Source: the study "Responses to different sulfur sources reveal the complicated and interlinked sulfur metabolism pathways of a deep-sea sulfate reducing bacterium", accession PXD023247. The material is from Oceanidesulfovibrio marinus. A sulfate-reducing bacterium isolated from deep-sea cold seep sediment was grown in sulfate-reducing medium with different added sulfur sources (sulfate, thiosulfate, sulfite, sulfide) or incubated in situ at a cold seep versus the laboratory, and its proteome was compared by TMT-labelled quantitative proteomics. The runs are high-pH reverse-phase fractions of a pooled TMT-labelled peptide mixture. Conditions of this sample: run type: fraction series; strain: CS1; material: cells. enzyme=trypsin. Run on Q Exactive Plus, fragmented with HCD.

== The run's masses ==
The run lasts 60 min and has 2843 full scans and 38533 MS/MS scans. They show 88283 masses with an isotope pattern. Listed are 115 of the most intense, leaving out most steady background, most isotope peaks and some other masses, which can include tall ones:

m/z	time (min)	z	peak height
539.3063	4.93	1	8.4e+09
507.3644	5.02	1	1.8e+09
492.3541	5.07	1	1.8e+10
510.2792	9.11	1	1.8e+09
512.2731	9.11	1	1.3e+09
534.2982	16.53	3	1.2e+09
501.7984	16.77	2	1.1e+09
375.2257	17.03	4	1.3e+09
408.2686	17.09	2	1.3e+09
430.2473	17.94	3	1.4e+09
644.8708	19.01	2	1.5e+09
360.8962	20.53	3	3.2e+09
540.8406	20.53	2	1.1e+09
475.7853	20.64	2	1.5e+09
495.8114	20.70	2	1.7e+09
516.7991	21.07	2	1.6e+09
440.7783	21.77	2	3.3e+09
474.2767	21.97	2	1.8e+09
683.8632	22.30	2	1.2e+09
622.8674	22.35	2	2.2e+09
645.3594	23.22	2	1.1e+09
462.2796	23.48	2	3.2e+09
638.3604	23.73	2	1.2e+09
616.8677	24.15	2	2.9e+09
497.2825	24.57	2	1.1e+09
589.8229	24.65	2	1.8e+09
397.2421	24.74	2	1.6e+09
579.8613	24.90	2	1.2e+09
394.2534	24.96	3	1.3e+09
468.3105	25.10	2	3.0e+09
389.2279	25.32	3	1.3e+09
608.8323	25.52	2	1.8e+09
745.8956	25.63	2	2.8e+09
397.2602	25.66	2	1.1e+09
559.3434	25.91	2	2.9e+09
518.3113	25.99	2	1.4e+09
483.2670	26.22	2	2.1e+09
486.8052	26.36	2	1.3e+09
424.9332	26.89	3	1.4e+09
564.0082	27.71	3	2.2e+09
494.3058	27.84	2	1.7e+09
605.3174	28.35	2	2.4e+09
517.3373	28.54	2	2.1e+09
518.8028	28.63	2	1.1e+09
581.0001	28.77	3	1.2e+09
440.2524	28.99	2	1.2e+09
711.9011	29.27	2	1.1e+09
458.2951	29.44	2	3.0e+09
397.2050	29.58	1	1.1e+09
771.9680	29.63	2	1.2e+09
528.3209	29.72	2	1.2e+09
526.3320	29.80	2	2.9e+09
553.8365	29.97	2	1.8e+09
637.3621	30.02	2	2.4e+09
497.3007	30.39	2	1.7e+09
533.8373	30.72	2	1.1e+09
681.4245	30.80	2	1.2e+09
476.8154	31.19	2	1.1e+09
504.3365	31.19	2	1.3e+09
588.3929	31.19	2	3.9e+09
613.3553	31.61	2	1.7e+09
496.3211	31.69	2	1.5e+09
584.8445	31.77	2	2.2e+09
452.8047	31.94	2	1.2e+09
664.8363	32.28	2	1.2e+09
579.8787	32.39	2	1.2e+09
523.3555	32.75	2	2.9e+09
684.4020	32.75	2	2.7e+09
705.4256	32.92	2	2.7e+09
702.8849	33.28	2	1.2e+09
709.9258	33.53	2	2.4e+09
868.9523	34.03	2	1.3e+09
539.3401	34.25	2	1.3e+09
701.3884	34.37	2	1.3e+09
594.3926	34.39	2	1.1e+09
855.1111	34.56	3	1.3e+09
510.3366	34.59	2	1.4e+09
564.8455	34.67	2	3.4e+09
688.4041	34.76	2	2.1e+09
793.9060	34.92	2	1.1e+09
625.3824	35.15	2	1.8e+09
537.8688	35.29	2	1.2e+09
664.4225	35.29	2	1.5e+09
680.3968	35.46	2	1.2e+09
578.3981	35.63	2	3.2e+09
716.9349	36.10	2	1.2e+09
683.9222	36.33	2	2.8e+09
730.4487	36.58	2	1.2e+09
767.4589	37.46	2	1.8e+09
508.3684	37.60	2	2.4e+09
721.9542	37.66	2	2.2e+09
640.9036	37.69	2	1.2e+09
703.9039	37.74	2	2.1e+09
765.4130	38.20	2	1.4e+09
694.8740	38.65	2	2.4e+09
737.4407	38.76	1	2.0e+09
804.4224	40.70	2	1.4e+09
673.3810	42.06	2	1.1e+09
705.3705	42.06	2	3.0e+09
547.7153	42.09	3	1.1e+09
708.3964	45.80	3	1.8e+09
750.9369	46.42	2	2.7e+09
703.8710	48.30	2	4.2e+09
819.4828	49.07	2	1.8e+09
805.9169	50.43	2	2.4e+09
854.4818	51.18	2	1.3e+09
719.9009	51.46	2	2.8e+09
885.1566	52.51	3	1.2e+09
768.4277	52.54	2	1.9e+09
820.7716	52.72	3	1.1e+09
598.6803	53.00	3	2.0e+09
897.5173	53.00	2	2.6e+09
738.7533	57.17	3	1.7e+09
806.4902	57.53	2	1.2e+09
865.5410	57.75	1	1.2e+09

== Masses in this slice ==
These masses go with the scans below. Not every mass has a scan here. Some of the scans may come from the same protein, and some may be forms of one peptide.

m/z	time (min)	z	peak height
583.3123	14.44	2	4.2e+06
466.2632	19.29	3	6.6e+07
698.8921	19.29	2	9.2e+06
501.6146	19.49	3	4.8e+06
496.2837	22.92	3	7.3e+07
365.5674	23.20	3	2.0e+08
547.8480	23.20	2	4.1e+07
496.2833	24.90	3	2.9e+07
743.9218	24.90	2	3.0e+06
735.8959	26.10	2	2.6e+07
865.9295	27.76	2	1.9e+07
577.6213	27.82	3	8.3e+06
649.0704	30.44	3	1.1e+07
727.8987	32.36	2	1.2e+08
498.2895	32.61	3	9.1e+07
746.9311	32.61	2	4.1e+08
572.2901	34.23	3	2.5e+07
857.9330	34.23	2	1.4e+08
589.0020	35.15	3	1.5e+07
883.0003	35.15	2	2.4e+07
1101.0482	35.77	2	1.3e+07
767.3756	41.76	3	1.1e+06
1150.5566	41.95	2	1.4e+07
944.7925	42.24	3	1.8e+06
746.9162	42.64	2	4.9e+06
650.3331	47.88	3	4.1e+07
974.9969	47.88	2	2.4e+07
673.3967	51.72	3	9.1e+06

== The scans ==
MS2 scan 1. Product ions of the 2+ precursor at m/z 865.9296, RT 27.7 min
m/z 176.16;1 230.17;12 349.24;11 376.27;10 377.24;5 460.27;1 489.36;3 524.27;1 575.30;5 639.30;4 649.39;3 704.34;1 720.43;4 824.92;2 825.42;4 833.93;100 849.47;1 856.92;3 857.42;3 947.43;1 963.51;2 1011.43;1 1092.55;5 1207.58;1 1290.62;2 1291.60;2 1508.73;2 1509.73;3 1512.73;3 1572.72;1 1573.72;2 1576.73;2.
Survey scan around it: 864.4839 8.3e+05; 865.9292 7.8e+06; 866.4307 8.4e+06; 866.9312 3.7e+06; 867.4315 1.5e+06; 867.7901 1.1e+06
Peaks accounted for: 376.27 y1+ +K[TMT6plex]; 489.36 y2+ +I; 649.39 y3+ +C[Carbamidomethyl]; 720.43 y4+ +A; 849.47 y5+ +E; 963.51 y6+ +N; 1092.55 y7+ +E; 1207.58 y8+ +D; 377.24 b1+ +[TMT6plex]-F; 524.27 b2+ +M[Oxidation]; 639.30 b3+ +D; 1011.43 b6+ +ENE; 1290.62 y9-CH4SO+; 460.27 b2-CH4SO+; 575.30 b3-CH4SO+; 704.34 b4-CH4SO+; 947.43 b6-CH4SO+; 349.24 a1+; 833.93 prec-CH4SO++; 856.92 prec-H2O++; 857.42 prec-NH3++; 230.17 cleaved tag
What it could be:
#1 [TMT6plex]-FM[Oxidation]DENEAC[Carbamidomethyl]IK[TMT6plex] (99%)
Protein: DNA-directed RNA polymerase subunit beta' (rpoC, A0A6P1ZI03)

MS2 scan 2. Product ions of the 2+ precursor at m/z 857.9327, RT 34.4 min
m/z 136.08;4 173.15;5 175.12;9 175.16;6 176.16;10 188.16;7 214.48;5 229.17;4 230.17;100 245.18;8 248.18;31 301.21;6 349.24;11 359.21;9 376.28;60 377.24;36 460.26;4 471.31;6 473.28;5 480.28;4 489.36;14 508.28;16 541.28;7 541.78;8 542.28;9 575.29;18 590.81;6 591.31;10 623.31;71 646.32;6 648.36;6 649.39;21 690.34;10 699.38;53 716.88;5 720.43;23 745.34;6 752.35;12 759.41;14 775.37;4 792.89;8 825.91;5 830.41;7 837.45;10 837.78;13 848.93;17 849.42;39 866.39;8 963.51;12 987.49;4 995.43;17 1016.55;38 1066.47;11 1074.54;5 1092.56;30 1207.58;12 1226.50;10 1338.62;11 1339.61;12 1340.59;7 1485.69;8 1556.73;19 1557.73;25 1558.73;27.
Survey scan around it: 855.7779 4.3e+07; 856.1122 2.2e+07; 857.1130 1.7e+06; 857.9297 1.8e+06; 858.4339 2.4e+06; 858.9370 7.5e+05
Compared with scan 1, the neutral mass is about 15.99 Da lighter. Shared peaks include scan 1's b1+, y1+, y2+, y3+, y4+, y6+, y7+ and y8+. Shifted by that mass: that scan's b2+ to 508.28, b3+ to 623.31, b6+ to 995.43.
Peaks accounted for: 376.28 y1+ +K[TMT6plex]; 489.36 y2+ +I; 649.39 y3+ +C[Carbamidomethyl]; 720.43 y4+ +A; 963.51 y6+ +NE; 1092.56 y7+ +E; 1207.58 y8+ +D; 1338.62 y9+ +M; 377.24 b1+ +[TMT6plex]-F; 508.28 b2+ +M; 623.31 b3+ +D; 752.35 b4+ +E; 866.39 b5+ +N; 995.43 b6+ +E; 1066.47 b7+ +A; 1226.50 b8+ +C[Carbamidomethyl]; 1074.54 y7-H2O+; 349.24 a1+; 480.28 a2+; 848.93 prec-H2O++; 849.42 prec-NH3++; 230.17 cleaved tag
What it could be:
#1 [TMT6plex]-FMDENEAC[Carbamidomethyl]IK[TMT6plex] (99%)
Protein: DNA-directed RNA polymerase subunit beta' (rpoC, A0A6P1ZI03)

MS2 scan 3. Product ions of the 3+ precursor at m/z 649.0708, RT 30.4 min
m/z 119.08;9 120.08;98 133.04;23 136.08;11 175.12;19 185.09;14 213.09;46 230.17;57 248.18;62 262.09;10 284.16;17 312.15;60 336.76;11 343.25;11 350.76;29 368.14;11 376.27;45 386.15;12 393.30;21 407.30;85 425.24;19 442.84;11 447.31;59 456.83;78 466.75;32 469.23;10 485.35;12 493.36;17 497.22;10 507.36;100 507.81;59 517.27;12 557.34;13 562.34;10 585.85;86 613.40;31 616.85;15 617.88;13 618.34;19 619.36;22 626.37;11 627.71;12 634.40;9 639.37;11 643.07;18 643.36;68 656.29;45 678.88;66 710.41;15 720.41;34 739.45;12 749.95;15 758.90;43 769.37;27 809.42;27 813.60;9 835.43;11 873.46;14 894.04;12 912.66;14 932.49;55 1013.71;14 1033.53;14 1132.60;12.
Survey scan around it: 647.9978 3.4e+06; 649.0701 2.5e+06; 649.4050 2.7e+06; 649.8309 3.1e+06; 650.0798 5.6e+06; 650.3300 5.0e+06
Peaks accounted for: 376.27 y1+ +K[TMT6plex]; 447.31 y2+ +A; 562.34 y3+ +D; 619.36 y4+ +G; 720.41 y5+ +T; 835.43 y6+ +D; 932.49 y7+ +P; 466.75 y7++; 1033.53 y8+ +T; 517.27 y8++; 1132.60 y9+ +V; 350.76 b2++ +[TMT6plex]-K[TMT6plex]I; 813.60 b3+ +I; 407.30 b3++; 912.66 b4+ +V; 456.83 b4++; 1013.71 b5+ +T; 507.36 b5++; 613.40 b7++ +PD; 749.95 b10++ +TGD; 643.07 prec-H2O+++; 230.17 cleaved tag
What it could be:
#1 [TMT6plex]-K[TMT6plex]IIVTPDTGDAK[TMT6plex] (98%)
Protein: DNA-directed RNA polymerase subunit beta' (rpoC, A0A6P1ZI03)

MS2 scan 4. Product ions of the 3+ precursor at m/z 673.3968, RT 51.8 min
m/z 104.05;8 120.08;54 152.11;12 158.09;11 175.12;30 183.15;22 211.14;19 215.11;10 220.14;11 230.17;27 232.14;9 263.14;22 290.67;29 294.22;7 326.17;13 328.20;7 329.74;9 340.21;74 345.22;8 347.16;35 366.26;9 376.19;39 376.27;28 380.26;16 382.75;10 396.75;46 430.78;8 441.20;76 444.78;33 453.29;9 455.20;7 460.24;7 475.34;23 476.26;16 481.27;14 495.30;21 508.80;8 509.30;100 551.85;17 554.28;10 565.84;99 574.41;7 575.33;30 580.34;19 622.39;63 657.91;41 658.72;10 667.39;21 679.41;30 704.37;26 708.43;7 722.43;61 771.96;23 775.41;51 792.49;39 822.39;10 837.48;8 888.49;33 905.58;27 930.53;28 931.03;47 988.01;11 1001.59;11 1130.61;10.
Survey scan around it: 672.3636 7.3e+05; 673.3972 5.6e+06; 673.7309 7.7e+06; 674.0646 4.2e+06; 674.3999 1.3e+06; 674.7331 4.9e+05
Peaks accounted for: 175.12 y1+ +R; 232.14 y2+ +G; 345.22 y3+ +L; 476.26 y4+ +M; 575.33 y5+ +V; 704.37 y6+ +E; 775.41 y7+ +A; 888.49 y8+ +L; 1001.59 y9+ +L; 1130.61 y10+ +E; 294.22 b1++ +[TMT6plex]-K[TMT6plex]; 329.74 b2++ +A; 380.26 b3++ +T; 444.78 b4++ +E; 509.30 b5++ +E; 565.84 b6++ +L; 622.39 b7++ +L; 657.91 b8++ +A; 722.43 b9++ +E; 771.96 b10++ +V; 837.48 b11++ +M; 158.09 y1-NH3+; 215.11 y2-NH3+; 328.20 y3-NH3+; 667.39 prec-H2O+++; 104.05 immonium M; 230.17 cleaved tag
What it could be:
#1 [TMT6plex]-K[TMT6plex]ATEELLAEVMLGR (99%)
Protein: Thiamine-phosphate synthase (thiE, A0ABX6NDD4)

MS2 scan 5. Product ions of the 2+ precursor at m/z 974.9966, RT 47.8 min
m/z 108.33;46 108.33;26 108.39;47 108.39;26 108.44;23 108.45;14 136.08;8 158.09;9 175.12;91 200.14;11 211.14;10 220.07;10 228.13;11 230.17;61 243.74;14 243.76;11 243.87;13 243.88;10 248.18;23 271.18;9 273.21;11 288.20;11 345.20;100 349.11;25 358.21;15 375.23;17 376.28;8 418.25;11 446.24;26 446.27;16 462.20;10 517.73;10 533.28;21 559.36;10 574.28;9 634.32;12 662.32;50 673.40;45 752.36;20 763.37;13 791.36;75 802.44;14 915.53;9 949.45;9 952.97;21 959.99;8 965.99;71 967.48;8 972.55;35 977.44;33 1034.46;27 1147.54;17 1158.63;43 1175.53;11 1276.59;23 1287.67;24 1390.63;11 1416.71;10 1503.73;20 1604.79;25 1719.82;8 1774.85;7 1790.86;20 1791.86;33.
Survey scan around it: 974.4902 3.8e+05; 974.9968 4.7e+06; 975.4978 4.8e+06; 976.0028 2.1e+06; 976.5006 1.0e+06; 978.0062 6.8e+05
Peaks accounted for: 175.12 y1+ +R; 288.20 y2+ +L; 375.23 y3+ +S; 446.27 y4+ +A; 559.36 y5+ +L; 673.40 y6+ +N; 802.44 y7+ +E; 915.53 y8+ +L; 972.55 y9+ +G; 1158.63 y10+ +W; 1287.67 y11+ +E; 1416.71 y12+ +E; 1604.79 y14+ +TS; 345.20 b1+ +[TMT6plex]-D; 446.24 b2+ +T; 533.28 b3+ +S; 662.32 b4+ +E; 791.36 b5+ +E; 977.44 b6+ +W; 1034.46 b7+ +G; 1147.54 b8+ +L; 1276.59 b9+ +E; 1390.63 b10+ +N; 1774.85 b14+; 158.09 y1-NH3+; 271.18 y2-NH3+; 358.21 y3-NH3+; 418.25 a2+; 634.32 a4+; 763.37 a5+; 949.45 a6+; 965.99 prec-H2O++; 200.14 int. NL-CO; 228.13 int. NL; 230.17 cleaved tag
What it could be:
#1 [TMT6plex]-DTSEEWGLENLASLR (99%)
Protein: Thiamine-phosphate synthase (thiE, A0ABX6NDD4)

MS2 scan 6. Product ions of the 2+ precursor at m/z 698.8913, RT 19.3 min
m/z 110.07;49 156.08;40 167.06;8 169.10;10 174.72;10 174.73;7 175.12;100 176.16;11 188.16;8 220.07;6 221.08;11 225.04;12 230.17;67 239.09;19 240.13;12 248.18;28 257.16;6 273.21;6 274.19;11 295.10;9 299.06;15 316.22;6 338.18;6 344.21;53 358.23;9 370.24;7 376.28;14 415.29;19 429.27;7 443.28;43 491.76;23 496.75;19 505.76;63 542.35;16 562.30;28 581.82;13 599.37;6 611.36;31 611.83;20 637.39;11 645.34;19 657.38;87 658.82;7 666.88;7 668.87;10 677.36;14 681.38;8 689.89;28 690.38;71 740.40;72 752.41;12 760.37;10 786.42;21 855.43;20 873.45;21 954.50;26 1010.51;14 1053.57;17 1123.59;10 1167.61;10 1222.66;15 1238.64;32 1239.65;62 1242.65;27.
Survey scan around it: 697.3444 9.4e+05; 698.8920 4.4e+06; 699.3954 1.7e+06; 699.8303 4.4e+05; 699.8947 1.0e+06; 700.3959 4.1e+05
Peaks accounted for: 175.12 y1+ +R; 274.19 y2+ +V; 611.36 y5+ +SHI; 740.40 y6+ +E; 855.43 y7+ +D; 954.50 y8+ +V; 1053.57 y9+ +V; 344.21 b1+ +[TMT6plex]-N; 443.28 b2+ +V; 542.35 b3+ +V; 657.38 b4+ +D; 786.42 b5+ +E; 873.45 b6+ +S; 1010.51 b7+ +H; 505.76 b7++; 1123.59 b8+ +I; 562.30 b8++; 1222.66 b9+ +V; 611.83 b9++; 257.16 y2-NH3+; 370.24 y3-NH3+; 496.75 b7-H2O++; 316.22 a1+; 415.29 a2+; 689.89 prec-H2O++; 690.38 prec-NH3++; 338.18 int. SHI; 110.07 immonium H; 230.17 cleaved tag
What it could be:
#1 [TMT6plex]-NVVDESHIVR (99%)
Protein: General secretion pathway protein GspE (DQK91_08705, A0A6P1ZHJ6)

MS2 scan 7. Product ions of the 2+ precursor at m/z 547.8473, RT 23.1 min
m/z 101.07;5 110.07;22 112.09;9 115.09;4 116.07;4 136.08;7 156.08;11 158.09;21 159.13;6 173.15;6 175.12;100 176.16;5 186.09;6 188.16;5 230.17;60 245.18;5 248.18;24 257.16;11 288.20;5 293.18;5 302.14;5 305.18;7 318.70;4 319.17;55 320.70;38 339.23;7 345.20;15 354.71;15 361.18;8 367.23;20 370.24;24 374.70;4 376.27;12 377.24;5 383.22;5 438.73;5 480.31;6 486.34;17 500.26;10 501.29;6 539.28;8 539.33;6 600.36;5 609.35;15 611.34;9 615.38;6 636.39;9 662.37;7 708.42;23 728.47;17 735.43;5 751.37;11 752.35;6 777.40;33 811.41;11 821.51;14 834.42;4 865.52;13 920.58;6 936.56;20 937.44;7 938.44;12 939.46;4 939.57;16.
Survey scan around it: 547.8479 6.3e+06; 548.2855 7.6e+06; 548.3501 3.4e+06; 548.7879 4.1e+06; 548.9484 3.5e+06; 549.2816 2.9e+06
Peaks accounted for: 175.12 y1+ +R; 486.34 y4+ +VIV; 615.38 y5+ +E; 728.47 y6+ +I; 367.23 b1+ +[TMT6plex]-H; 480.31 b2+ +I; 609.35 b3+ +E; 708.42 b4+ +V; 354.71 b4++; 821.51 b5+ +I; 920.58 b6+ +V; 158.09 y1-NH3+; 257.16 y2-NH3+; 339.23 a1+; 539.33 prec-NH3++; 110.07 immonium H; 112.09 immonium R-NH3; 230.17 cleaved tag
What it could be:
#1 [TMT6plex]-HIEVIVR (99%)
Protein: DNA-directed RNA polymerase subunit beta' (rpoC, A0A6P1ZI03)

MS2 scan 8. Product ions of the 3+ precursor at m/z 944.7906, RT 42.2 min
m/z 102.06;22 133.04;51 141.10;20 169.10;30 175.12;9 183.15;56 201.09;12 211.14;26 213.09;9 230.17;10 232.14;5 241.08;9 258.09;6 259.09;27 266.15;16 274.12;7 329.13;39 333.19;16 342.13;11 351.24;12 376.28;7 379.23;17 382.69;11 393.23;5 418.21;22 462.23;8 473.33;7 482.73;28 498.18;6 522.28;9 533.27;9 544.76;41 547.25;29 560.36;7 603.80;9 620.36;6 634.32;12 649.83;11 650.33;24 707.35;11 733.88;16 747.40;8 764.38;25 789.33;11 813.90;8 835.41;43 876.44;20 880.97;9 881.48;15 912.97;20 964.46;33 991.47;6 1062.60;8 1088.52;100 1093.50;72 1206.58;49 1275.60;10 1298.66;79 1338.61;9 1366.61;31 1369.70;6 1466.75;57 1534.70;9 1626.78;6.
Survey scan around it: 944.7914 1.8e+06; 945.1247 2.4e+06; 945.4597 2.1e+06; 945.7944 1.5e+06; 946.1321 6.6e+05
Peaks accounted for: 175.12 y1+ +R; 232.14 y2+ +G; 333.19 y3+ +T; 462.23 y4+ +E; 533.27 y5+ +A; 634.32 y6+ +T; 747.40 y7+ +L; 876.44 y8+ +E; 991.47 y9+ +D; 1088.52 y10+ +P; 544.76 y10++; 1298.66 y12+ +PI; 649.83 y12++; 1369.70 y13+ +A; 1466.75 y14+ +P; 733.88 y14++; 1626.78 y15+ +C[Carbamidomethyl]; 813.90 y15++; 393.23 b1+ +[TMT6plex]-Y; 522.28 b2+ +E; 650.33 b3+ +Q; 707.35 b4+ +G; 764.38 b5+ +G; 835.41 b6+ +A; 964.46 b7+ +E; 1093.50 b8+ +E; 1206.58 b9+ +L; 1366.61 b10+ +C[Carbamidomethyl]; 1534.70 b12+ +PA; 1338.61 a10+; 141.10 int. PA-CO; 169.10 int. PA; 183.15 int. PI-CO; 201.09 int. AE; 211.14 int. PI; 213.09 int. PD; 241.08 int. EE-H2O; 258.09 int. C[Carbamidomethyl]P; 259.09 int. EE; 266.15 int. PAP; 274.12 int. LC[Carbamidomethyl]; 329.13 int. C[Carbamidomethyl]PA; 342.13 int. PDE; 379.23 int. PAPI; 102.06 immonium E; 133.04 immonium C(cam); 230.17 cleaved tag
What it could be:
#1 [TMT6plex]-YEQGGAEELC[Carbamidomethyl]PAPIPDELTAETGR (99%)
Protein: D-alanine--D-alanine ligase (ddl, A0A6P1ZBZ4)

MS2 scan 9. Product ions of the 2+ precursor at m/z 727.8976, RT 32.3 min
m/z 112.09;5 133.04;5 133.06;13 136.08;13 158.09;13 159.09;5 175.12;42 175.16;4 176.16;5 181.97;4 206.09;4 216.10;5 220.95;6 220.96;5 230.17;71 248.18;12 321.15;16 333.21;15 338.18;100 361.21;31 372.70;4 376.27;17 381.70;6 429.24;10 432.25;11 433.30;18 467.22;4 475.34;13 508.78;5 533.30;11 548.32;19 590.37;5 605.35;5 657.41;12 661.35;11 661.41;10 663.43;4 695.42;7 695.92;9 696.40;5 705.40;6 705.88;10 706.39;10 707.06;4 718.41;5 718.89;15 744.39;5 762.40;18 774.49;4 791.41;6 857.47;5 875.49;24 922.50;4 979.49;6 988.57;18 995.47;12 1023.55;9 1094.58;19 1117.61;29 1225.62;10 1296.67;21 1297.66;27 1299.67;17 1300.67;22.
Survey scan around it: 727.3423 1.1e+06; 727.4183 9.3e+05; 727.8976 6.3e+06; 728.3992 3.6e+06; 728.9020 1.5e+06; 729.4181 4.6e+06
Peaks accounted for: 175.12 y1+ +R; 338.18 y2+ +Y; 467.22 y3+ +E; 922.50 y7+; 1023.55 y8+ +T; 1094.58 y9+ +A; 361.21 b1+ +[TMT6plex]-M; 432.25 b2+ +A; 533.30 b3+ +T; 661.35 b4+ +Q; 762.40 b5+ +T; 875.49 b6+ +I; 988.57 b7+ +I; 1117.61 b8+ +E; 158.09 y1-NH3+; 321.15 y2-NH3+; 744.39 b5-H2O+; 857.47 b6-H2O+; 333.21 a1+; 718.89 prec-H2O++; 112.09 immonium R-NH3; 136.08 immonium Y; 230.17 cleaved tag
What it could be:
#1 [TMT6plex]-MATQTIIEYR (99%)
Protein: DNA-directed RNA polymerase subunit beta' (rpoC, A0A6P1ZI03)

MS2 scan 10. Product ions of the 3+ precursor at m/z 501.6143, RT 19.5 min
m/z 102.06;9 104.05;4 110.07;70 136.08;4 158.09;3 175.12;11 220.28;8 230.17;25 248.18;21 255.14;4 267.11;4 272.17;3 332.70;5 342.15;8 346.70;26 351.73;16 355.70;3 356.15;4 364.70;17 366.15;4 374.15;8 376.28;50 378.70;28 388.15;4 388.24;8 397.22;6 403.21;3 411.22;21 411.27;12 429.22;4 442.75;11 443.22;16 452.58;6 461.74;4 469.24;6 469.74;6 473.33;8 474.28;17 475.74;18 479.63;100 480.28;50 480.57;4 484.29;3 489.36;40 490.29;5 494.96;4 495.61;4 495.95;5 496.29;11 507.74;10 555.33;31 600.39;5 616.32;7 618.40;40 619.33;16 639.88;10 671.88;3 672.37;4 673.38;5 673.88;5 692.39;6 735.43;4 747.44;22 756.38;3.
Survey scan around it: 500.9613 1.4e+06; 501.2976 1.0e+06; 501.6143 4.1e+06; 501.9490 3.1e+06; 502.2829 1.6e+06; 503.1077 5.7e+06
Peaks accounted for: 376.28 y1+ +K[TMT6plex]; 489.36 y2+ +L; 618.40 y3+ +E; 747.44 y4+ +E; 442.75 y5++ +H; 490.29 b2+ +[TMT6plex]-M[Oxidation]L; 619.33 b3+ +E; 756.38 b4+ +H; 378.70 b4++; 443.22 b5++ +E; 507.74 b6++ +E; 600.39 y3-H2O+; 555.33 b3-CH4SO+; 692.39 b4-CH4SO+; 480.28 prec-CH4SO+++; 495.61 prec-H2O+++; 102.06 immonium E; 104.05 immonium M; 110.07 immonium H; 230.17 cleaved tag
What it could be:
#1 [TMT6plex]-M[Oxidation]LEHEELK[TMT6plex] (99%)
Protein: Type IV pili twitching motility protein PilT (DQK91_14975, A0A6P1ZDP4)

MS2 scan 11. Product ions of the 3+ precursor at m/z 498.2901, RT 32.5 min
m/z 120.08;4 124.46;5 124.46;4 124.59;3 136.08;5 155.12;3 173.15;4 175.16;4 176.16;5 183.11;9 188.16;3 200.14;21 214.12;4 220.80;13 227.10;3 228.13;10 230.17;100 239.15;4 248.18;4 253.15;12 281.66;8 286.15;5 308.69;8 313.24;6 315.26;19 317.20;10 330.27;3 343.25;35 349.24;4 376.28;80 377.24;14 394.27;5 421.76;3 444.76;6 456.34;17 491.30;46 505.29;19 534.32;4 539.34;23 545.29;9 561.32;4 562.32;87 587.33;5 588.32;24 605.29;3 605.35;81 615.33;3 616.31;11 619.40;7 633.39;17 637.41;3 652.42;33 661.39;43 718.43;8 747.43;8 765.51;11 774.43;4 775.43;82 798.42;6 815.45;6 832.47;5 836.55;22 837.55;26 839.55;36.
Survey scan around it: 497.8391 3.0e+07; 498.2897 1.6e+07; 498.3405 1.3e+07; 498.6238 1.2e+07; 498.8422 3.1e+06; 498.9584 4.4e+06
Peaks accounted for: 376.28 y1+ +K[TMT6plex]; 491.30 y2+ +D; 605.35 y3+ +N; 718.43 y4+ +I; 832.47 y5+ +N; 377.24 b1+ +[TMT6plex]-F; 505.29 b2+ +Q; 562.32 b3+ +G; 661.39 b4+ +V; 775.43 b5+ +N; 587.33 y3-H2O+; 588.32 y3-NH3+; 815.45 y5-NH3+; 545.29 b3-NH3+; 349.24 a1+; 534.32 a3+; 633.39 a4+; 747.43 a5+; 200.14 int. NI-CO; 214.12 int. VN; 228.13 int. NI; 120.08 immonium F; 230.17 cleaved tag
What it could be:
#1 [TMT6plex]-FQGVNINDK[TMT6plex] (99%)
Protein: DNA-directed RNA polymerase subunit beta' (rpoC, A0A6P1ZI03)

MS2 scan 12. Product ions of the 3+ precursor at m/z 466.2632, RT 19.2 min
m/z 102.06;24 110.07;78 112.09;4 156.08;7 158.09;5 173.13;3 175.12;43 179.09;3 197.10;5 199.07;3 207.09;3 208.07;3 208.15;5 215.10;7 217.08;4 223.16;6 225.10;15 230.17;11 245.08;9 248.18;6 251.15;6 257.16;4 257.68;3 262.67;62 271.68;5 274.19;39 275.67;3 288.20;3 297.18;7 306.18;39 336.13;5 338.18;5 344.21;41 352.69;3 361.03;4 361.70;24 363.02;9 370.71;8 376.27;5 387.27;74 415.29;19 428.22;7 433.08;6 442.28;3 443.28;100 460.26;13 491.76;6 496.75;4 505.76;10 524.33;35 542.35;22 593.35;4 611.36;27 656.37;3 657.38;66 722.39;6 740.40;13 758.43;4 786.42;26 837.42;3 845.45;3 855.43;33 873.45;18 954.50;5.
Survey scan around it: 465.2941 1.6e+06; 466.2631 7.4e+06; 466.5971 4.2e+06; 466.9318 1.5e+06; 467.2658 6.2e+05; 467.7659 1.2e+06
The same neutral mass as scan 6, in a different charge state and at about the same time. The peaks in common include that scan's b6+, b7++, y1+, y2+, y5+, y6+, y7+ and y8+.
Peaks accounted for: 175.12 y1+ +R; 274.19 y2+ +V; 387.27 y3+ +I; 524.33 y4+ +H; 262.67 y4++; 611.36 y5+ +S; 306.18 y5++; 740.40 y6+ +E; 370.71 y6++; 855.43 y7+ +D; 428.22 y7++; 954.50 y8+ +V; 344.21 b1+ +[TMT6plex]-N; 443.28 b2+ +V; 542.35 b3+ +V; 657.38 b4+ +D; 786.42 b5+ +E; 873.45 b6+ +S; 505.76 b7++ +H; 158.09 y1-NH3+; 257.16 y2-NH3+; 593.35 y5-H2O+; 297.18 y5-H2O++; 722.39 y6-H2O+; 361.70 y6-H2O++; 837.42 y7-H2O+; 496.75 b7-H2O++; 415.29 a2+; 758.43 a5+; 845.45 a6+; 460.26 prec-H2O+++; 197.10 int. SH-CO; 199.07 int. ES-H2O; 207.09 int. SH-H2O; 215.10 int. VD; 217.08 int. ES; 223.16 int. HI-CO; 225.10 int. SH; 245.08 int. DE; 251.15 int. HI; 338.18 int. SHI; 102.06 immonium E; 110.07 immonium H; 112.09 immonium R-NH3; 230.17 cleaved tag
What it could be:
#1 [TMT6plex]-NVVDESHIVR (99%)
Protein: General secretion pathway protein GspE (DQK91_08705, A0A6P1ZHJ6)

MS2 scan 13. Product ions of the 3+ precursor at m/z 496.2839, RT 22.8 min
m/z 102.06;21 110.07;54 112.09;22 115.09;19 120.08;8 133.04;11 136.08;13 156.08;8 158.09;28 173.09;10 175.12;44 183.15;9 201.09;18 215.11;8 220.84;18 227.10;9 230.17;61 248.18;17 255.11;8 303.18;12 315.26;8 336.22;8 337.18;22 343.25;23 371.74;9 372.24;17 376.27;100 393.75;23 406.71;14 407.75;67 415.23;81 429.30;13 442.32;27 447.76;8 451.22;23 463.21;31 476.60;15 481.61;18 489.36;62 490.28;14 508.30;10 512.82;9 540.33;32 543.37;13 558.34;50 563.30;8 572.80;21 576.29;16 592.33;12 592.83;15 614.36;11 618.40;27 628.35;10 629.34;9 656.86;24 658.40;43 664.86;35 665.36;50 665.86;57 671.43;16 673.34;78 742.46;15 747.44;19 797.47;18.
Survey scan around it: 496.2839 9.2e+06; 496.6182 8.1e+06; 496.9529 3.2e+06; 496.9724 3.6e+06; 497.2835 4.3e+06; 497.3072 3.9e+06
Peaks accounted for: 175.12 y1+ +R; 303.18 y3+ +AG; 463.21 y4+ +C[Carbamidomethyl]; 576.29 y5+ +L; 673.34 y6+ +P; 337.18 y6++; 415.23 y7++ +R; 572.80 y10++ +VTD; 343.25 b1+ +[TMT6plex]-L; 442.32 b2+ +V; 543.37 b3+ +T; 658.40 b4+ +D; 407.75 b5++ +R; 512.82 b7++ +PL; 592.83 b8++ +C[Carbamidomethyl]; 628.35 b9++ +A; 656.86 b10++ +G; 158.09 y1-NH3+; 215.11 y2-NH3+; 406.71 y7-NH3++; 797.47 b5-NH3+; 447.76 b6-NH3++; 315.26 a1+; 490.28 prec-H2O+++; 112.09 immonium R-NH3; 133.04 immonium C(cam); 230.17 cleaved tag
What it could be:
#1 [TMT6plex]-LVTDRPLC[Carbamidomethyl]AGR (99%)
Protein: Thiamine-phosphate synthase (thiE, A0ABX6NDD4)

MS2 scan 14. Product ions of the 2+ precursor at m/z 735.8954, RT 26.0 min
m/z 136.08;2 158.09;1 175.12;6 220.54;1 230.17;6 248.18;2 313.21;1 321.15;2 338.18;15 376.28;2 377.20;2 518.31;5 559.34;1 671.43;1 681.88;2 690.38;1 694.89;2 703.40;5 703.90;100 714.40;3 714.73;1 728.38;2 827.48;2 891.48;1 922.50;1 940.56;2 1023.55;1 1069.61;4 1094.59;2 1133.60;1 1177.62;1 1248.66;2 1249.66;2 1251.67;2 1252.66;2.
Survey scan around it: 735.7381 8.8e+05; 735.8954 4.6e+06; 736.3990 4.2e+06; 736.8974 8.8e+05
Compared with scan 9, the neutral mass is about 16.00 Da heavier. Shared peaks include scan 9's y1+, y2+, y7+, y8+ and y9+. Moved by the same mass: scan 9's b1+ to 377.20, b6+ to 891.48, b8+ to 1133.60.
Peaks accounted for: 175.12 y1+ +R; 338.18 y2+ +Y; 922.50 y7+; 1023.55 y8+ +T; 1094.59 y9+ +A; 377.20 b1+ +[TMT6plex]-M[Oxidation]; 891.48 b6+; 1133.60 b8+ +IE; 158.09 y1-NH3+; 321.15 y2-NH3+; 714.40 b5-CH4SO+; 827.48 b6-CH4SO+; 940.56 b7-CH4SO+; 1069.61 b8-CH4SO+; 703.90 prec-CH4SO++; 136.08 immonium Y; 230.17 cleaved tag
What it could be:
#1 [TMT6plex]-M[Oxidation]ATQTIIEYR (99%)
Protein: DNA-directed RNA polymerase subunit beta' (rpoC, A0A6P1ZI03)

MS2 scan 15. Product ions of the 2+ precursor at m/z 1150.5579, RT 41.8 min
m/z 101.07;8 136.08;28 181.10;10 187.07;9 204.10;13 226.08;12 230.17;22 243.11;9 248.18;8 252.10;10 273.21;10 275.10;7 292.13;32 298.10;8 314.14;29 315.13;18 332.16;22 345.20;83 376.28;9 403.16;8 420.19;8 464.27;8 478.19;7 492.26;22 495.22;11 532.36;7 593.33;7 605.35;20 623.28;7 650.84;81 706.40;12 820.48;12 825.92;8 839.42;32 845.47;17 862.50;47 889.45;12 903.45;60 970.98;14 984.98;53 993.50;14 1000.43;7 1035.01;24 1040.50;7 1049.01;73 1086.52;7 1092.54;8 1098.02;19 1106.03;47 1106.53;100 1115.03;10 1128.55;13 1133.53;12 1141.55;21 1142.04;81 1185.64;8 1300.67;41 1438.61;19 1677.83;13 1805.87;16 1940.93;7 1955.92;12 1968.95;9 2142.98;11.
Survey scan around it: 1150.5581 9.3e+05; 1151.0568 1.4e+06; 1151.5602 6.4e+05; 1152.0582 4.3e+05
Peaks accounted for: 204.10 y2+ +NA; 332.16 y3+ +Q; 495.22 y4+ +Y; 623.28 y5+ +Q; 1000.43 y8+ +FTE; 1438.61 y12+; 1955.92 y16+; 345.20 b1+ +[TMT6plex]-D; 492.26 b2+ +F; 605.35 b3+ +L; 706.40 b4+ +T; 862.50 b5+ +R; 1185.64 b8+ +PPE; 593.33 b8++; 1300.67 b9+ +D; 650.84 b9++; 1677.83 b12+ +FTE; 839.42 b12++; 1805.87 b13+ +Q; 903.45 b13++; 1968.95 b14+ +Y; 984.98 b14++; 1049.01 b15++ +Q; 1106.03 b16++ +N; 187.07 y2-NH3+; 314.14 y3-H2O+; 315.13 y3-NH3+; 478.19 y4-NH3+; 845.47 b5-NH3+; 1040.50 b15-NH3++; 464.27 a2+; 1141.55 prec-H2O++; 1142.04 prec-NH3++; 243.11 int. QN; 292.13 int. QY; 420.19 int. QYQ; 101.07 immonium Q; 136.08 immonium Y; 230.17 cleaved tag; 1106.53 b16++ 13C
What it could be:
#1 [TMT6plex]-DFLTRPPEDFTEQYQNA (99%)
Protein: Type IV pili twitching motility protein PilT (DQK91_14975, A0A6P1ZDP4)

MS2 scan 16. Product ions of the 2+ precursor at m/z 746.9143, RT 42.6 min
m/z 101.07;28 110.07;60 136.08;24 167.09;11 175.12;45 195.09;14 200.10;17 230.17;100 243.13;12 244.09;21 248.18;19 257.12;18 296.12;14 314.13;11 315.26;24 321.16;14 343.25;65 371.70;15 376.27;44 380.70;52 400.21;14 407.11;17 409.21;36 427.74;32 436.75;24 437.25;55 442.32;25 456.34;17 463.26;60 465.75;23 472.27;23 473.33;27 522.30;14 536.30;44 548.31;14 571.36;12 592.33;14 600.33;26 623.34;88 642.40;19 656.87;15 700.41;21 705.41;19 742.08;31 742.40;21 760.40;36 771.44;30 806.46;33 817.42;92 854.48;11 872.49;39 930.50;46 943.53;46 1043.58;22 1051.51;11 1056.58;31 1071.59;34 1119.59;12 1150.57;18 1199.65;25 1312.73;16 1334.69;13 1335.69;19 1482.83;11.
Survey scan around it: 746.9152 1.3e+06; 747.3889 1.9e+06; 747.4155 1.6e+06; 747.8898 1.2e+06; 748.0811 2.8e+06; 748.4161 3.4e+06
Peaks accounted for: 175.12 y1+ +R; 437.25 y3+ +VY; 1051.51 y8+; 1150.57 y9+ +V; 343.25 b1+ +[TMT6plex]-L; 442.32 b2+ +V; 571.36 b3+ +E; 700.41 b4+ +E; 1056.58 b7+ +IQD; 321.16 y2-NH3+; 315.26 a1+; 101.07 immonium Q; 136.08 immonium Y; 230.17 cleaved tag
What it could be:
#1 [TMT6plex]-LVEEIQDVYR (99%)
Protein: DNA-directed RNA polymerase subunit beta' (rpoC, A0A6P1ZI03)

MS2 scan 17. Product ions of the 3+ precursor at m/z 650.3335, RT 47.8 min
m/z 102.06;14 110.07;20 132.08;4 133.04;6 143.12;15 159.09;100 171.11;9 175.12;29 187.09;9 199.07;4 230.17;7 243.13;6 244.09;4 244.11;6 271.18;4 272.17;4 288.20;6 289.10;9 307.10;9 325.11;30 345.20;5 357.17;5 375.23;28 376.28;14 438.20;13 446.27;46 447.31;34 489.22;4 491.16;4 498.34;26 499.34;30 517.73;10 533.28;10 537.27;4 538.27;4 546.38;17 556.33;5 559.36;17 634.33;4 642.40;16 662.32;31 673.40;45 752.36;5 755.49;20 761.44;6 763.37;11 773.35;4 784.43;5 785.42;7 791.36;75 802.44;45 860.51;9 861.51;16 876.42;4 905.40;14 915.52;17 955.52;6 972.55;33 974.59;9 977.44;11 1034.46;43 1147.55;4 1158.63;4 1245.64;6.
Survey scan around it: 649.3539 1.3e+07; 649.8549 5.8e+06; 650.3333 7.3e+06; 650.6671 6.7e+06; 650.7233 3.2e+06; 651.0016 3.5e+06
The same neutral mass as scan 5, in a different charge state and at about the same time. Shared peaks include that scan's y3+, y4+, y5+, y6+, y7+, y8+, y9+ and y10+.
Peaks accounted for: 175.12 y1+ +R; 288.20 y2+ +L; 375.23 y3+ +S; 446.27 y4+ +A; 559.36 y5+ +L; 673.40 y6+ +N; 802.44 y7+ +E; 915.52 y8+ +L; 972.55 y9+ +G; 1158.63 y10+ +W; 345.20 b1+ +[TMT6plex]-D; 533.28 b3+ +TS; 662.32 b4+ +E; 791.36 b5+ +E; 977.44 b6+ +W; 1034.46 b7+ +G; 1147.55 b8+ +L; 271.18 y2-NH3+; 784.43 y7-H2O+; 785.42 y7-NH3+; 955.52 y9-NH3+; 773.35 b5-H2O+; 634.33 a4+; 763.37 a5+; 143.12 int. GL-CO; 171.11 int. GL; 243.13 int. LE; 244.09 int. EN; 244.11 int. WG; 357.17 int. LEN; 102.06 immonium E; 159.09 immonium W; 230.17 cleaved tag
What it could be:
#1 [TMT6plex]-DTSEEWGLENLASLR (99%)
Protein: Thiamine-phosphate synthase (thiE, A0ABX6NDD4)

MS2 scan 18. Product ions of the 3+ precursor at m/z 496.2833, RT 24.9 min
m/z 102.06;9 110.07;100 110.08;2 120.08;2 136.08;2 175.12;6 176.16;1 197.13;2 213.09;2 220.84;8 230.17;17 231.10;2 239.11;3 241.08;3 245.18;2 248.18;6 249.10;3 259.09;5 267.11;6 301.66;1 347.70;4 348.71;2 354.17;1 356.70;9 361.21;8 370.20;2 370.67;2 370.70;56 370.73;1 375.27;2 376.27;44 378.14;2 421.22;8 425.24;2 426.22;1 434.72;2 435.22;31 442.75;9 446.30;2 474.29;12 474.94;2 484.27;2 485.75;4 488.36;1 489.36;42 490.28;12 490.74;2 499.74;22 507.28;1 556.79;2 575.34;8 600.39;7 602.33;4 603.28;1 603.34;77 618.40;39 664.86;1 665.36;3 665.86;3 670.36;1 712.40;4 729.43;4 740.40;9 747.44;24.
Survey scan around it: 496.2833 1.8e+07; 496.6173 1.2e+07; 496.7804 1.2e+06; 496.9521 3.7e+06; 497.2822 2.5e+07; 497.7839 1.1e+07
Relative to scan 10, this peptide measures about 15.99 Da lighter. Recurring here: scan 10's y1+, y2+, y3+, y4+ and y5++. Shifted by that mass, divided by the ion's charge: scan 10's b2+ to 474.29, b3+ to 603.34, b4+ to 740.40, b4++ to 370.70, b5++ to 435.22.
Peaks accounted for: 376.27 y1+ +K[TMT6plex]; 489.36 y2+ +L; 245.18 y2++; 618.40 y3+ +E; 747.44 y4+ +E; 442.75 y5++ +H; 507.28 y6++ +E; 361.21 b1+ +[TMT6plex]-M; 474.29 b2+ +L; 603.34 b3+ +E; 740.40 b4+ +H; 370.70 b4++; 435.22 b5++ +E; 499.74 b6++ +E; 600.39 y3-H2O+; 729.43 y4-H2O+; 426.22 b5-H2O++; 490.74 b6-H2O++; 446.30 a2+; 575.34 a3+; 712.40 a4+; 490.28 prec-H2O+++; 231.10 int. EE-CO; 239.11 int. EH-CO; 241.08 int. EE-H2O; 249.10 int. EH-H2O; 259.09 int. EE; 267.11 int. EH; 102.06 immonium E; 110.07 immonium H; 230.17 cleaved tag
What it could be:
#1 [TMT6plex]-MLEHEELK[TMT6plex] (99%)
Protein: Type IV pili twitching motility protein PilT (DQK91_14975, A0A6P1ZDP4)

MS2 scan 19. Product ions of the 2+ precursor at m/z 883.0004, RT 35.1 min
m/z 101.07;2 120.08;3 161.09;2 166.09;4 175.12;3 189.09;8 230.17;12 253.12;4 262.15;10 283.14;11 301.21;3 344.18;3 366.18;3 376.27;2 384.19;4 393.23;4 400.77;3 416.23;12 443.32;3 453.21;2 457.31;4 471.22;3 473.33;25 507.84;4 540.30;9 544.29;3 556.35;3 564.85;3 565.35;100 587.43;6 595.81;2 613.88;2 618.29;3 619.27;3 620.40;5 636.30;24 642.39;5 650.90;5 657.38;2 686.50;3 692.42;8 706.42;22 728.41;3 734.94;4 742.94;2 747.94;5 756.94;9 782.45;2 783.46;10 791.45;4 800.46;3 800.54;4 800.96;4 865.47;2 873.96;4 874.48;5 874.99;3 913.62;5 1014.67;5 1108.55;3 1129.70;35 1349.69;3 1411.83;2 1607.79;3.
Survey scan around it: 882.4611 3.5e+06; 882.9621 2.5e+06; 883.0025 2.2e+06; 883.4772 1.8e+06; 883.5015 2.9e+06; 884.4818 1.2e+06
Peaks accounted for: 166.09 y1+ +F; 253.12 y2+ +S; 636.30 y6+; 587.43 b1+ +[TMT6plex]-K[TMT6plex]; 686.50 b2+ +V; 800.54 b3+ +N; 913.62 b4+ +I; 1014.67 b5+ +T; 1129.70 b6+ +D; 565.35 b6++; 613.88 b7++ +P; 642.39 b8++ +G; 1411.83 b9+ +Q; 706.42 b9++; 756.94 b10++ +T; 800.46 b11++ +S; 618.29 y6-H2O+; 619.27 y6-NH3+; 556.35 b6-H2O++; 747.94 b10-H2O++; 791.45 b11-H2O++; 874.48 prec-NH3++; 161.09 int. TS-CO; 189.09 int. TS; 283.14 int. PGQ; 384.19 int. PGQT; 471.22 int. PGQTS; 101.07 immonium Q; 120.08 immonium F; 230.17 cleaved tag; 800.96 b11++ 13C
What it could be:
#1 [TMT6plex]-K[TMT6plex]VNITDPGQTSF (99%)
Protein: DNA-directed RNA polymerase subunit beta' (rpoC, A0A6P1ZI03)

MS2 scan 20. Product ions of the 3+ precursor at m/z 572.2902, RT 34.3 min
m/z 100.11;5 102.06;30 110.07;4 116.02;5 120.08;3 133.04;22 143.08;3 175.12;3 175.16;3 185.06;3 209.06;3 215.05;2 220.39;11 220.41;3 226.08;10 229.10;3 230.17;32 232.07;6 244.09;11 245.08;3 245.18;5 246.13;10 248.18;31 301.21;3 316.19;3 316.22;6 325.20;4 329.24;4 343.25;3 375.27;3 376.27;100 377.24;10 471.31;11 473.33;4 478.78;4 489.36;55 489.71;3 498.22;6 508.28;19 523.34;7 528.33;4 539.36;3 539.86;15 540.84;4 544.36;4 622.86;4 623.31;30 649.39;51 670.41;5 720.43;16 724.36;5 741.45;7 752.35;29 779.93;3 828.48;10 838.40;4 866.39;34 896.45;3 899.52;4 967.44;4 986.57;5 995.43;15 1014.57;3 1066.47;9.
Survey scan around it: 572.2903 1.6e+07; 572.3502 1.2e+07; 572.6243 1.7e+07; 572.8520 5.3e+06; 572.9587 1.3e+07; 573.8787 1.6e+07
Same neutral mass as scan 2, in a different charge state and at about the same time. The peaks in common include that scan's b4+, b5+, b6+, b7+, y1+, y2+, y3+ and y4+.
Peaks accounted for: 376.27 y1+ +K[TMT6plex]; 489.36 y2+ +I; 245.18 y2++; 649.39 y3+ +C[Carbamidomethyl]; 325.20 y3++; 720.43 y4+ +A; 377.24 b1+ +[TMT6plex]-F; 508.28 b2+ +M; 623.31 b3+ +D; 752.35 b4+ +E; 866.39 b5+ +N; 995.43 b6+ +E; 1066.47 b7+ +A; 724.36 a4+; 838.40 a5+; 967.44 a6+; 226.08 int. EN-H2O; 232.07 int. AC[Carbamidomethyl]; 244.09 int. EN; 245.08 int. DE; 102.06 immonium E; 120.08 immonium F; 133.04 immonium C(cam); 230.17 cleaved tag
What it could be:
#1 [TMT6plex]-FMDENEAC[Carbamidomethyl]IK[TMT6plex] (99%)
Protein: DNA-directed RNA polymerase subunit beta' (rpoC, A0A6P1ZI03)

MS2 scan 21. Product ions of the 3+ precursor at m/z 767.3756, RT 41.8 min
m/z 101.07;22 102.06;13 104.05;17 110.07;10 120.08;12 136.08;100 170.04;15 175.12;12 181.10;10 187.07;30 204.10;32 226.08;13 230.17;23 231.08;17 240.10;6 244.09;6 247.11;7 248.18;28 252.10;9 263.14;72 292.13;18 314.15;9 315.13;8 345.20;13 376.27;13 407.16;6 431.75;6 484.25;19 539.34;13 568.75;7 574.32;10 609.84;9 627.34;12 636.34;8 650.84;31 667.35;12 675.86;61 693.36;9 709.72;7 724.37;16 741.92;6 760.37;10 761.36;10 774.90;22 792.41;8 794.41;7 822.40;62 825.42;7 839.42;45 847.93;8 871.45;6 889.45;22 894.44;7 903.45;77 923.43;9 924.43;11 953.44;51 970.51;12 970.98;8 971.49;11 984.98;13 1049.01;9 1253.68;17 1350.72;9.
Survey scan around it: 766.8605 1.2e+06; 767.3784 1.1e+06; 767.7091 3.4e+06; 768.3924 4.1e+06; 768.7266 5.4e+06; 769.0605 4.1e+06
The same neutral mass as scan 15, in a different charge state and at about the same time. Recurring here: that scan's b1+, b9++, b12++, b13++, b14++, b15++ and y2+.
Peaks accounted for: 204.10 y2+ +NA; 345.20 b1+ +[TMT6plex]-D; 431.75 b5++; 650.84 b9++; 724.37 b10++ +F; 774.90 b11++ +T; 839.42 b12++ +E; 903.45 b13++ +Q; 984.98 b14++ +Y; 1049.01 b15++ +Q; 187.07 y2-NH3+; 314.15 y3-H2O+; 315.13 y3-NH3+; 894.44 b13-H2O++; 761.36 prec-H2O+++; 101.07 immonium Q; 102.06 immonium E; 120.08 immonium F; 136.08 immonium Y; 230.17 cleaved tag
What it could be:
#1 [TMT6plex]-DFLTRPPEDFTEQYQNA (99%)
Protein: Type IV pili twitching motility protein PilT (DQK91_14975, A0A6P1ZDP4)

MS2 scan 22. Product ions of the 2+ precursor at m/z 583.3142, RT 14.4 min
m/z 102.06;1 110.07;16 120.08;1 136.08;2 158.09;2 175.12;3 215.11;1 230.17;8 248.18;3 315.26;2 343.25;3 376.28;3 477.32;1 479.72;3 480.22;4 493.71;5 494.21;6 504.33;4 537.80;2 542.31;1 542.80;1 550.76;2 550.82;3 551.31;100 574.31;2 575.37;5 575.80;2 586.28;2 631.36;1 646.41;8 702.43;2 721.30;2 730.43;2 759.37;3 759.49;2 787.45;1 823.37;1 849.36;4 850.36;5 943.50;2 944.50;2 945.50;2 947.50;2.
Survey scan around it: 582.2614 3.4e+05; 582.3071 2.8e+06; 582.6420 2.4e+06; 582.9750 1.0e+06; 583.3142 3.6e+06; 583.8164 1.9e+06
Peaks accounted for: 175.12 y1+ +R; 823.37 y9+; 343.25 b1+ +[TMT6plex]-L; 631.36 b5+; 730.43 b6+ +V; 787.45 b7+ +G; 158.09 y1-NH3+; 215.11 y2-NH3+; 759.37 y9-CH4SO+; 315.26 a1+; 702.43 a6+; 551.31 prec-CH4SO++; 574.31 prec-H2O++; 230.17 cleaved tag
What it could be:
#1 [TMT6plex]-LGGSSVGM[Oxidation]GR (80%)
Protein: D-alanine--D-alanine ligase (ddl, A0A6P1ZBZ4), if the peptide is right

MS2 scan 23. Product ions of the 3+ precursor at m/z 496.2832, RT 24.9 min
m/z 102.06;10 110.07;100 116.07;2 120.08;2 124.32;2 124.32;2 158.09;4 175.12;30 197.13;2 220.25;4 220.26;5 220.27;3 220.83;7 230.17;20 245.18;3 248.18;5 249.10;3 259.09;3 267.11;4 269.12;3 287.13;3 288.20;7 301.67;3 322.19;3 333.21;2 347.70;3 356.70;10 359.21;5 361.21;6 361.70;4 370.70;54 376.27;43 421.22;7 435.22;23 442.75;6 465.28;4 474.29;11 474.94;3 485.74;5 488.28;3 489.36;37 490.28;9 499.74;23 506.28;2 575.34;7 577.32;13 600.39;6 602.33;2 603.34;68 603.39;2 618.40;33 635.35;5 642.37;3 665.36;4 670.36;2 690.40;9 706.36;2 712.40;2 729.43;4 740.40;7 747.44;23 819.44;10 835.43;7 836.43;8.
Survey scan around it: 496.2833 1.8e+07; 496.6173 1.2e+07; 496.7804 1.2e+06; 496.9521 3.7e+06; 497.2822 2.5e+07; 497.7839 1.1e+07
The same precursor as scan 18 and at about the same time. Shared peaks include that scan's b5++, b6++, y1+, y2+, y2++, y3+, y4+ and y5++.
Peaks accounted for: 376.27 y1+ +K[TMT6plex]; 489.36 y2+ +L; 245.18 y2++; 618.40 y3+ +E; 747.44 y4+ +E; 442.75 y5++ +H; 361.21 b1+ +[TMT6plex]-M; 474.29 b2+ +L; 603.34 b3+ +E; 740.40 b4+ +H; 370.70 b4++; 435.22 b5++ +E; 499.74 b6++ +E; 600.39 y3-H2O+; 729.43 y4-H2O+; 361.70 b4-H2O++; 333.21 a1+; 575.34 a3+; 712.40 a4+; 490.28 prec-H2O+++; 249.10 int. EH-H2O; 259.09 int. EE; 267.11 int. EH; 102.06 immonium E; 110.07 immonium H; 230.17 cleaved tag
What it could be:
#1 [TMT6plex]-MLEHEELK[TMT6plex] (99%)
Protein: Type IV pili twitching motility protein PilT (DQK91_14975, A0A6P1ZDP4)

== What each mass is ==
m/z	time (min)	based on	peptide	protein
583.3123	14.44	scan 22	[TMT6plex]-LGGSSVGM[Oxidation]GR (uncertain)	ddl, if the peptide is right
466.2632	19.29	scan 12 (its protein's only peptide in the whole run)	[TMT6plex]-NVVDESHIVR	General secretion pathway protein GspE (A0A6P1ZHJ6) (rests on one peptide)
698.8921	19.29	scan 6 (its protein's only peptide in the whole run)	[TMT6plex]-NVVDESHIVR	General secretion pathway protein GspE (A0A6P1ZHJ6) (rests on one peptide)
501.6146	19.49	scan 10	[TMT6plex]-M[Oxidation]LEHEELK[TMT6plex]	Type IV pili twitching motility protein PilT (A0A6P1ZDP4)
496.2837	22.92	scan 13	[TMT6plex]-LVTDRPLC[Carbamidomethyl]AGR	thiE
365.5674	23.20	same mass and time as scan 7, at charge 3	[TMT6plex]-HIEVIVR	rpoC
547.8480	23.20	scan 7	[TMT6plex]-HIEVIVR	rpoC
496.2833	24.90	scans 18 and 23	[TMT6plex]-MLEHEELK[TMT6plex]	Type IV pili twitching motility protein PilT (A0A6P1ZDP4)
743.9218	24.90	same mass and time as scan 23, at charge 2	[TMT6plex]-MLEHEELK[TMT6plex]	Type IV pili twitching motility protein PilT (A0A6P1ZDP4)
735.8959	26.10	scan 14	[TMT6plex]-M[Oxidation]ATQTIIEYR	rpoC
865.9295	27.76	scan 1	[TMT6plex]-FM[Oxidation]DENEAC[Carbamidomethyl]IK[TMT6plex]	rpoC
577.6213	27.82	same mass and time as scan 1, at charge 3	[TMT6plex]-FM[Oxidation]DENEAC[Carbamidomethyl]IK[TMT6plex]	rpoC
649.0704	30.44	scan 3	[TMT6plex]-K[TMT6plex]IIVTPDTGDAK[TMT6plex]	rpoC
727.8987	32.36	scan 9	[TMT6plex]-MATQTIIEYR	rpoC
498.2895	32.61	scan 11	[TMT6plex]-FQGVNINDK[TMT6plex]	rpoC
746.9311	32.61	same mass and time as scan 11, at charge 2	[TMT6plex]-FQGVNINDK[TMT6plex]	rpoC
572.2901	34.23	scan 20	[TMT6plex]-FMDENEAC[Carbamidomethyl]IK[TMT6plex]	rpoC
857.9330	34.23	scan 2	[TMT6plex]-FMDENEAC[Carbamidomethyl]IK[TMT6plex]	rpoC
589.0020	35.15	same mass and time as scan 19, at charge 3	[TMT6plex]-K[TMT6plex]VNITDPGQTSF	rpoC
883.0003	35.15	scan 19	[TMT6plex]-K[TMT6plex]VNITDPGQTSF	rpoC
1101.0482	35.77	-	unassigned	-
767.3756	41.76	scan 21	[TMT6plex]-DFLTRPPEDFTEQYQNA	Type IV pili twitching motility protein PilT (A0A6P1ZDP4)
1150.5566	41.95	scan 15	[TMT6plex]-DFLTRPPEDFTEQYQNA	Type IV pili twitching motility protein PilT (A0A6P1ZDP4)
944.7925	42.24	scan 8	[TMT6plex]-YEQGGAEELC[Carbamidomethyl]PAPIPDELTAETGR	ddl
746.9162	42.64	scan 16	[TMT6plex]-LVEEIQDVYR	rpoC
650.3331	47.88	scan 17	[TMT6plex]-DTSEEWGLENLASLR	thiE
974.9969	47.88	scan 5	[TMT6plex]-DTSEEWGLENLASLR	thiE
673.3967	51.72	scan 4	[TMT6plex]-K[TMT6plex]ATEELLAEVMLGR	thiE

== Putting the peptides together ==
- Scans 1, 2, 3, 7, 9, 11, 14, 16, 19 and 20: 7 peptides of DNA-directed RNA polymerase subunit beta' (rpoC, A0A6P1ZI03). These scans cover residues 1050-1059, 1163-1174, 1221-1246, 1251-1262 and 1273-1282 of its 1384 residues.
- Scans 4, 5, 13 and 17: 3 peptides of Thiamine-phosphate synthase (thiE, A0ABX6NDD4). These scans cover residues 11-21, 150-164 and 207-220 of its 223 residues.
- Scans 10, 15, 18, 21 and 23: 2 peptides of Type IV pili twitching motility protein PilT (DQK91_14975, A0A6P1ZDP4). These scans cover residues 42-49 and 348-364 of its 364 residues.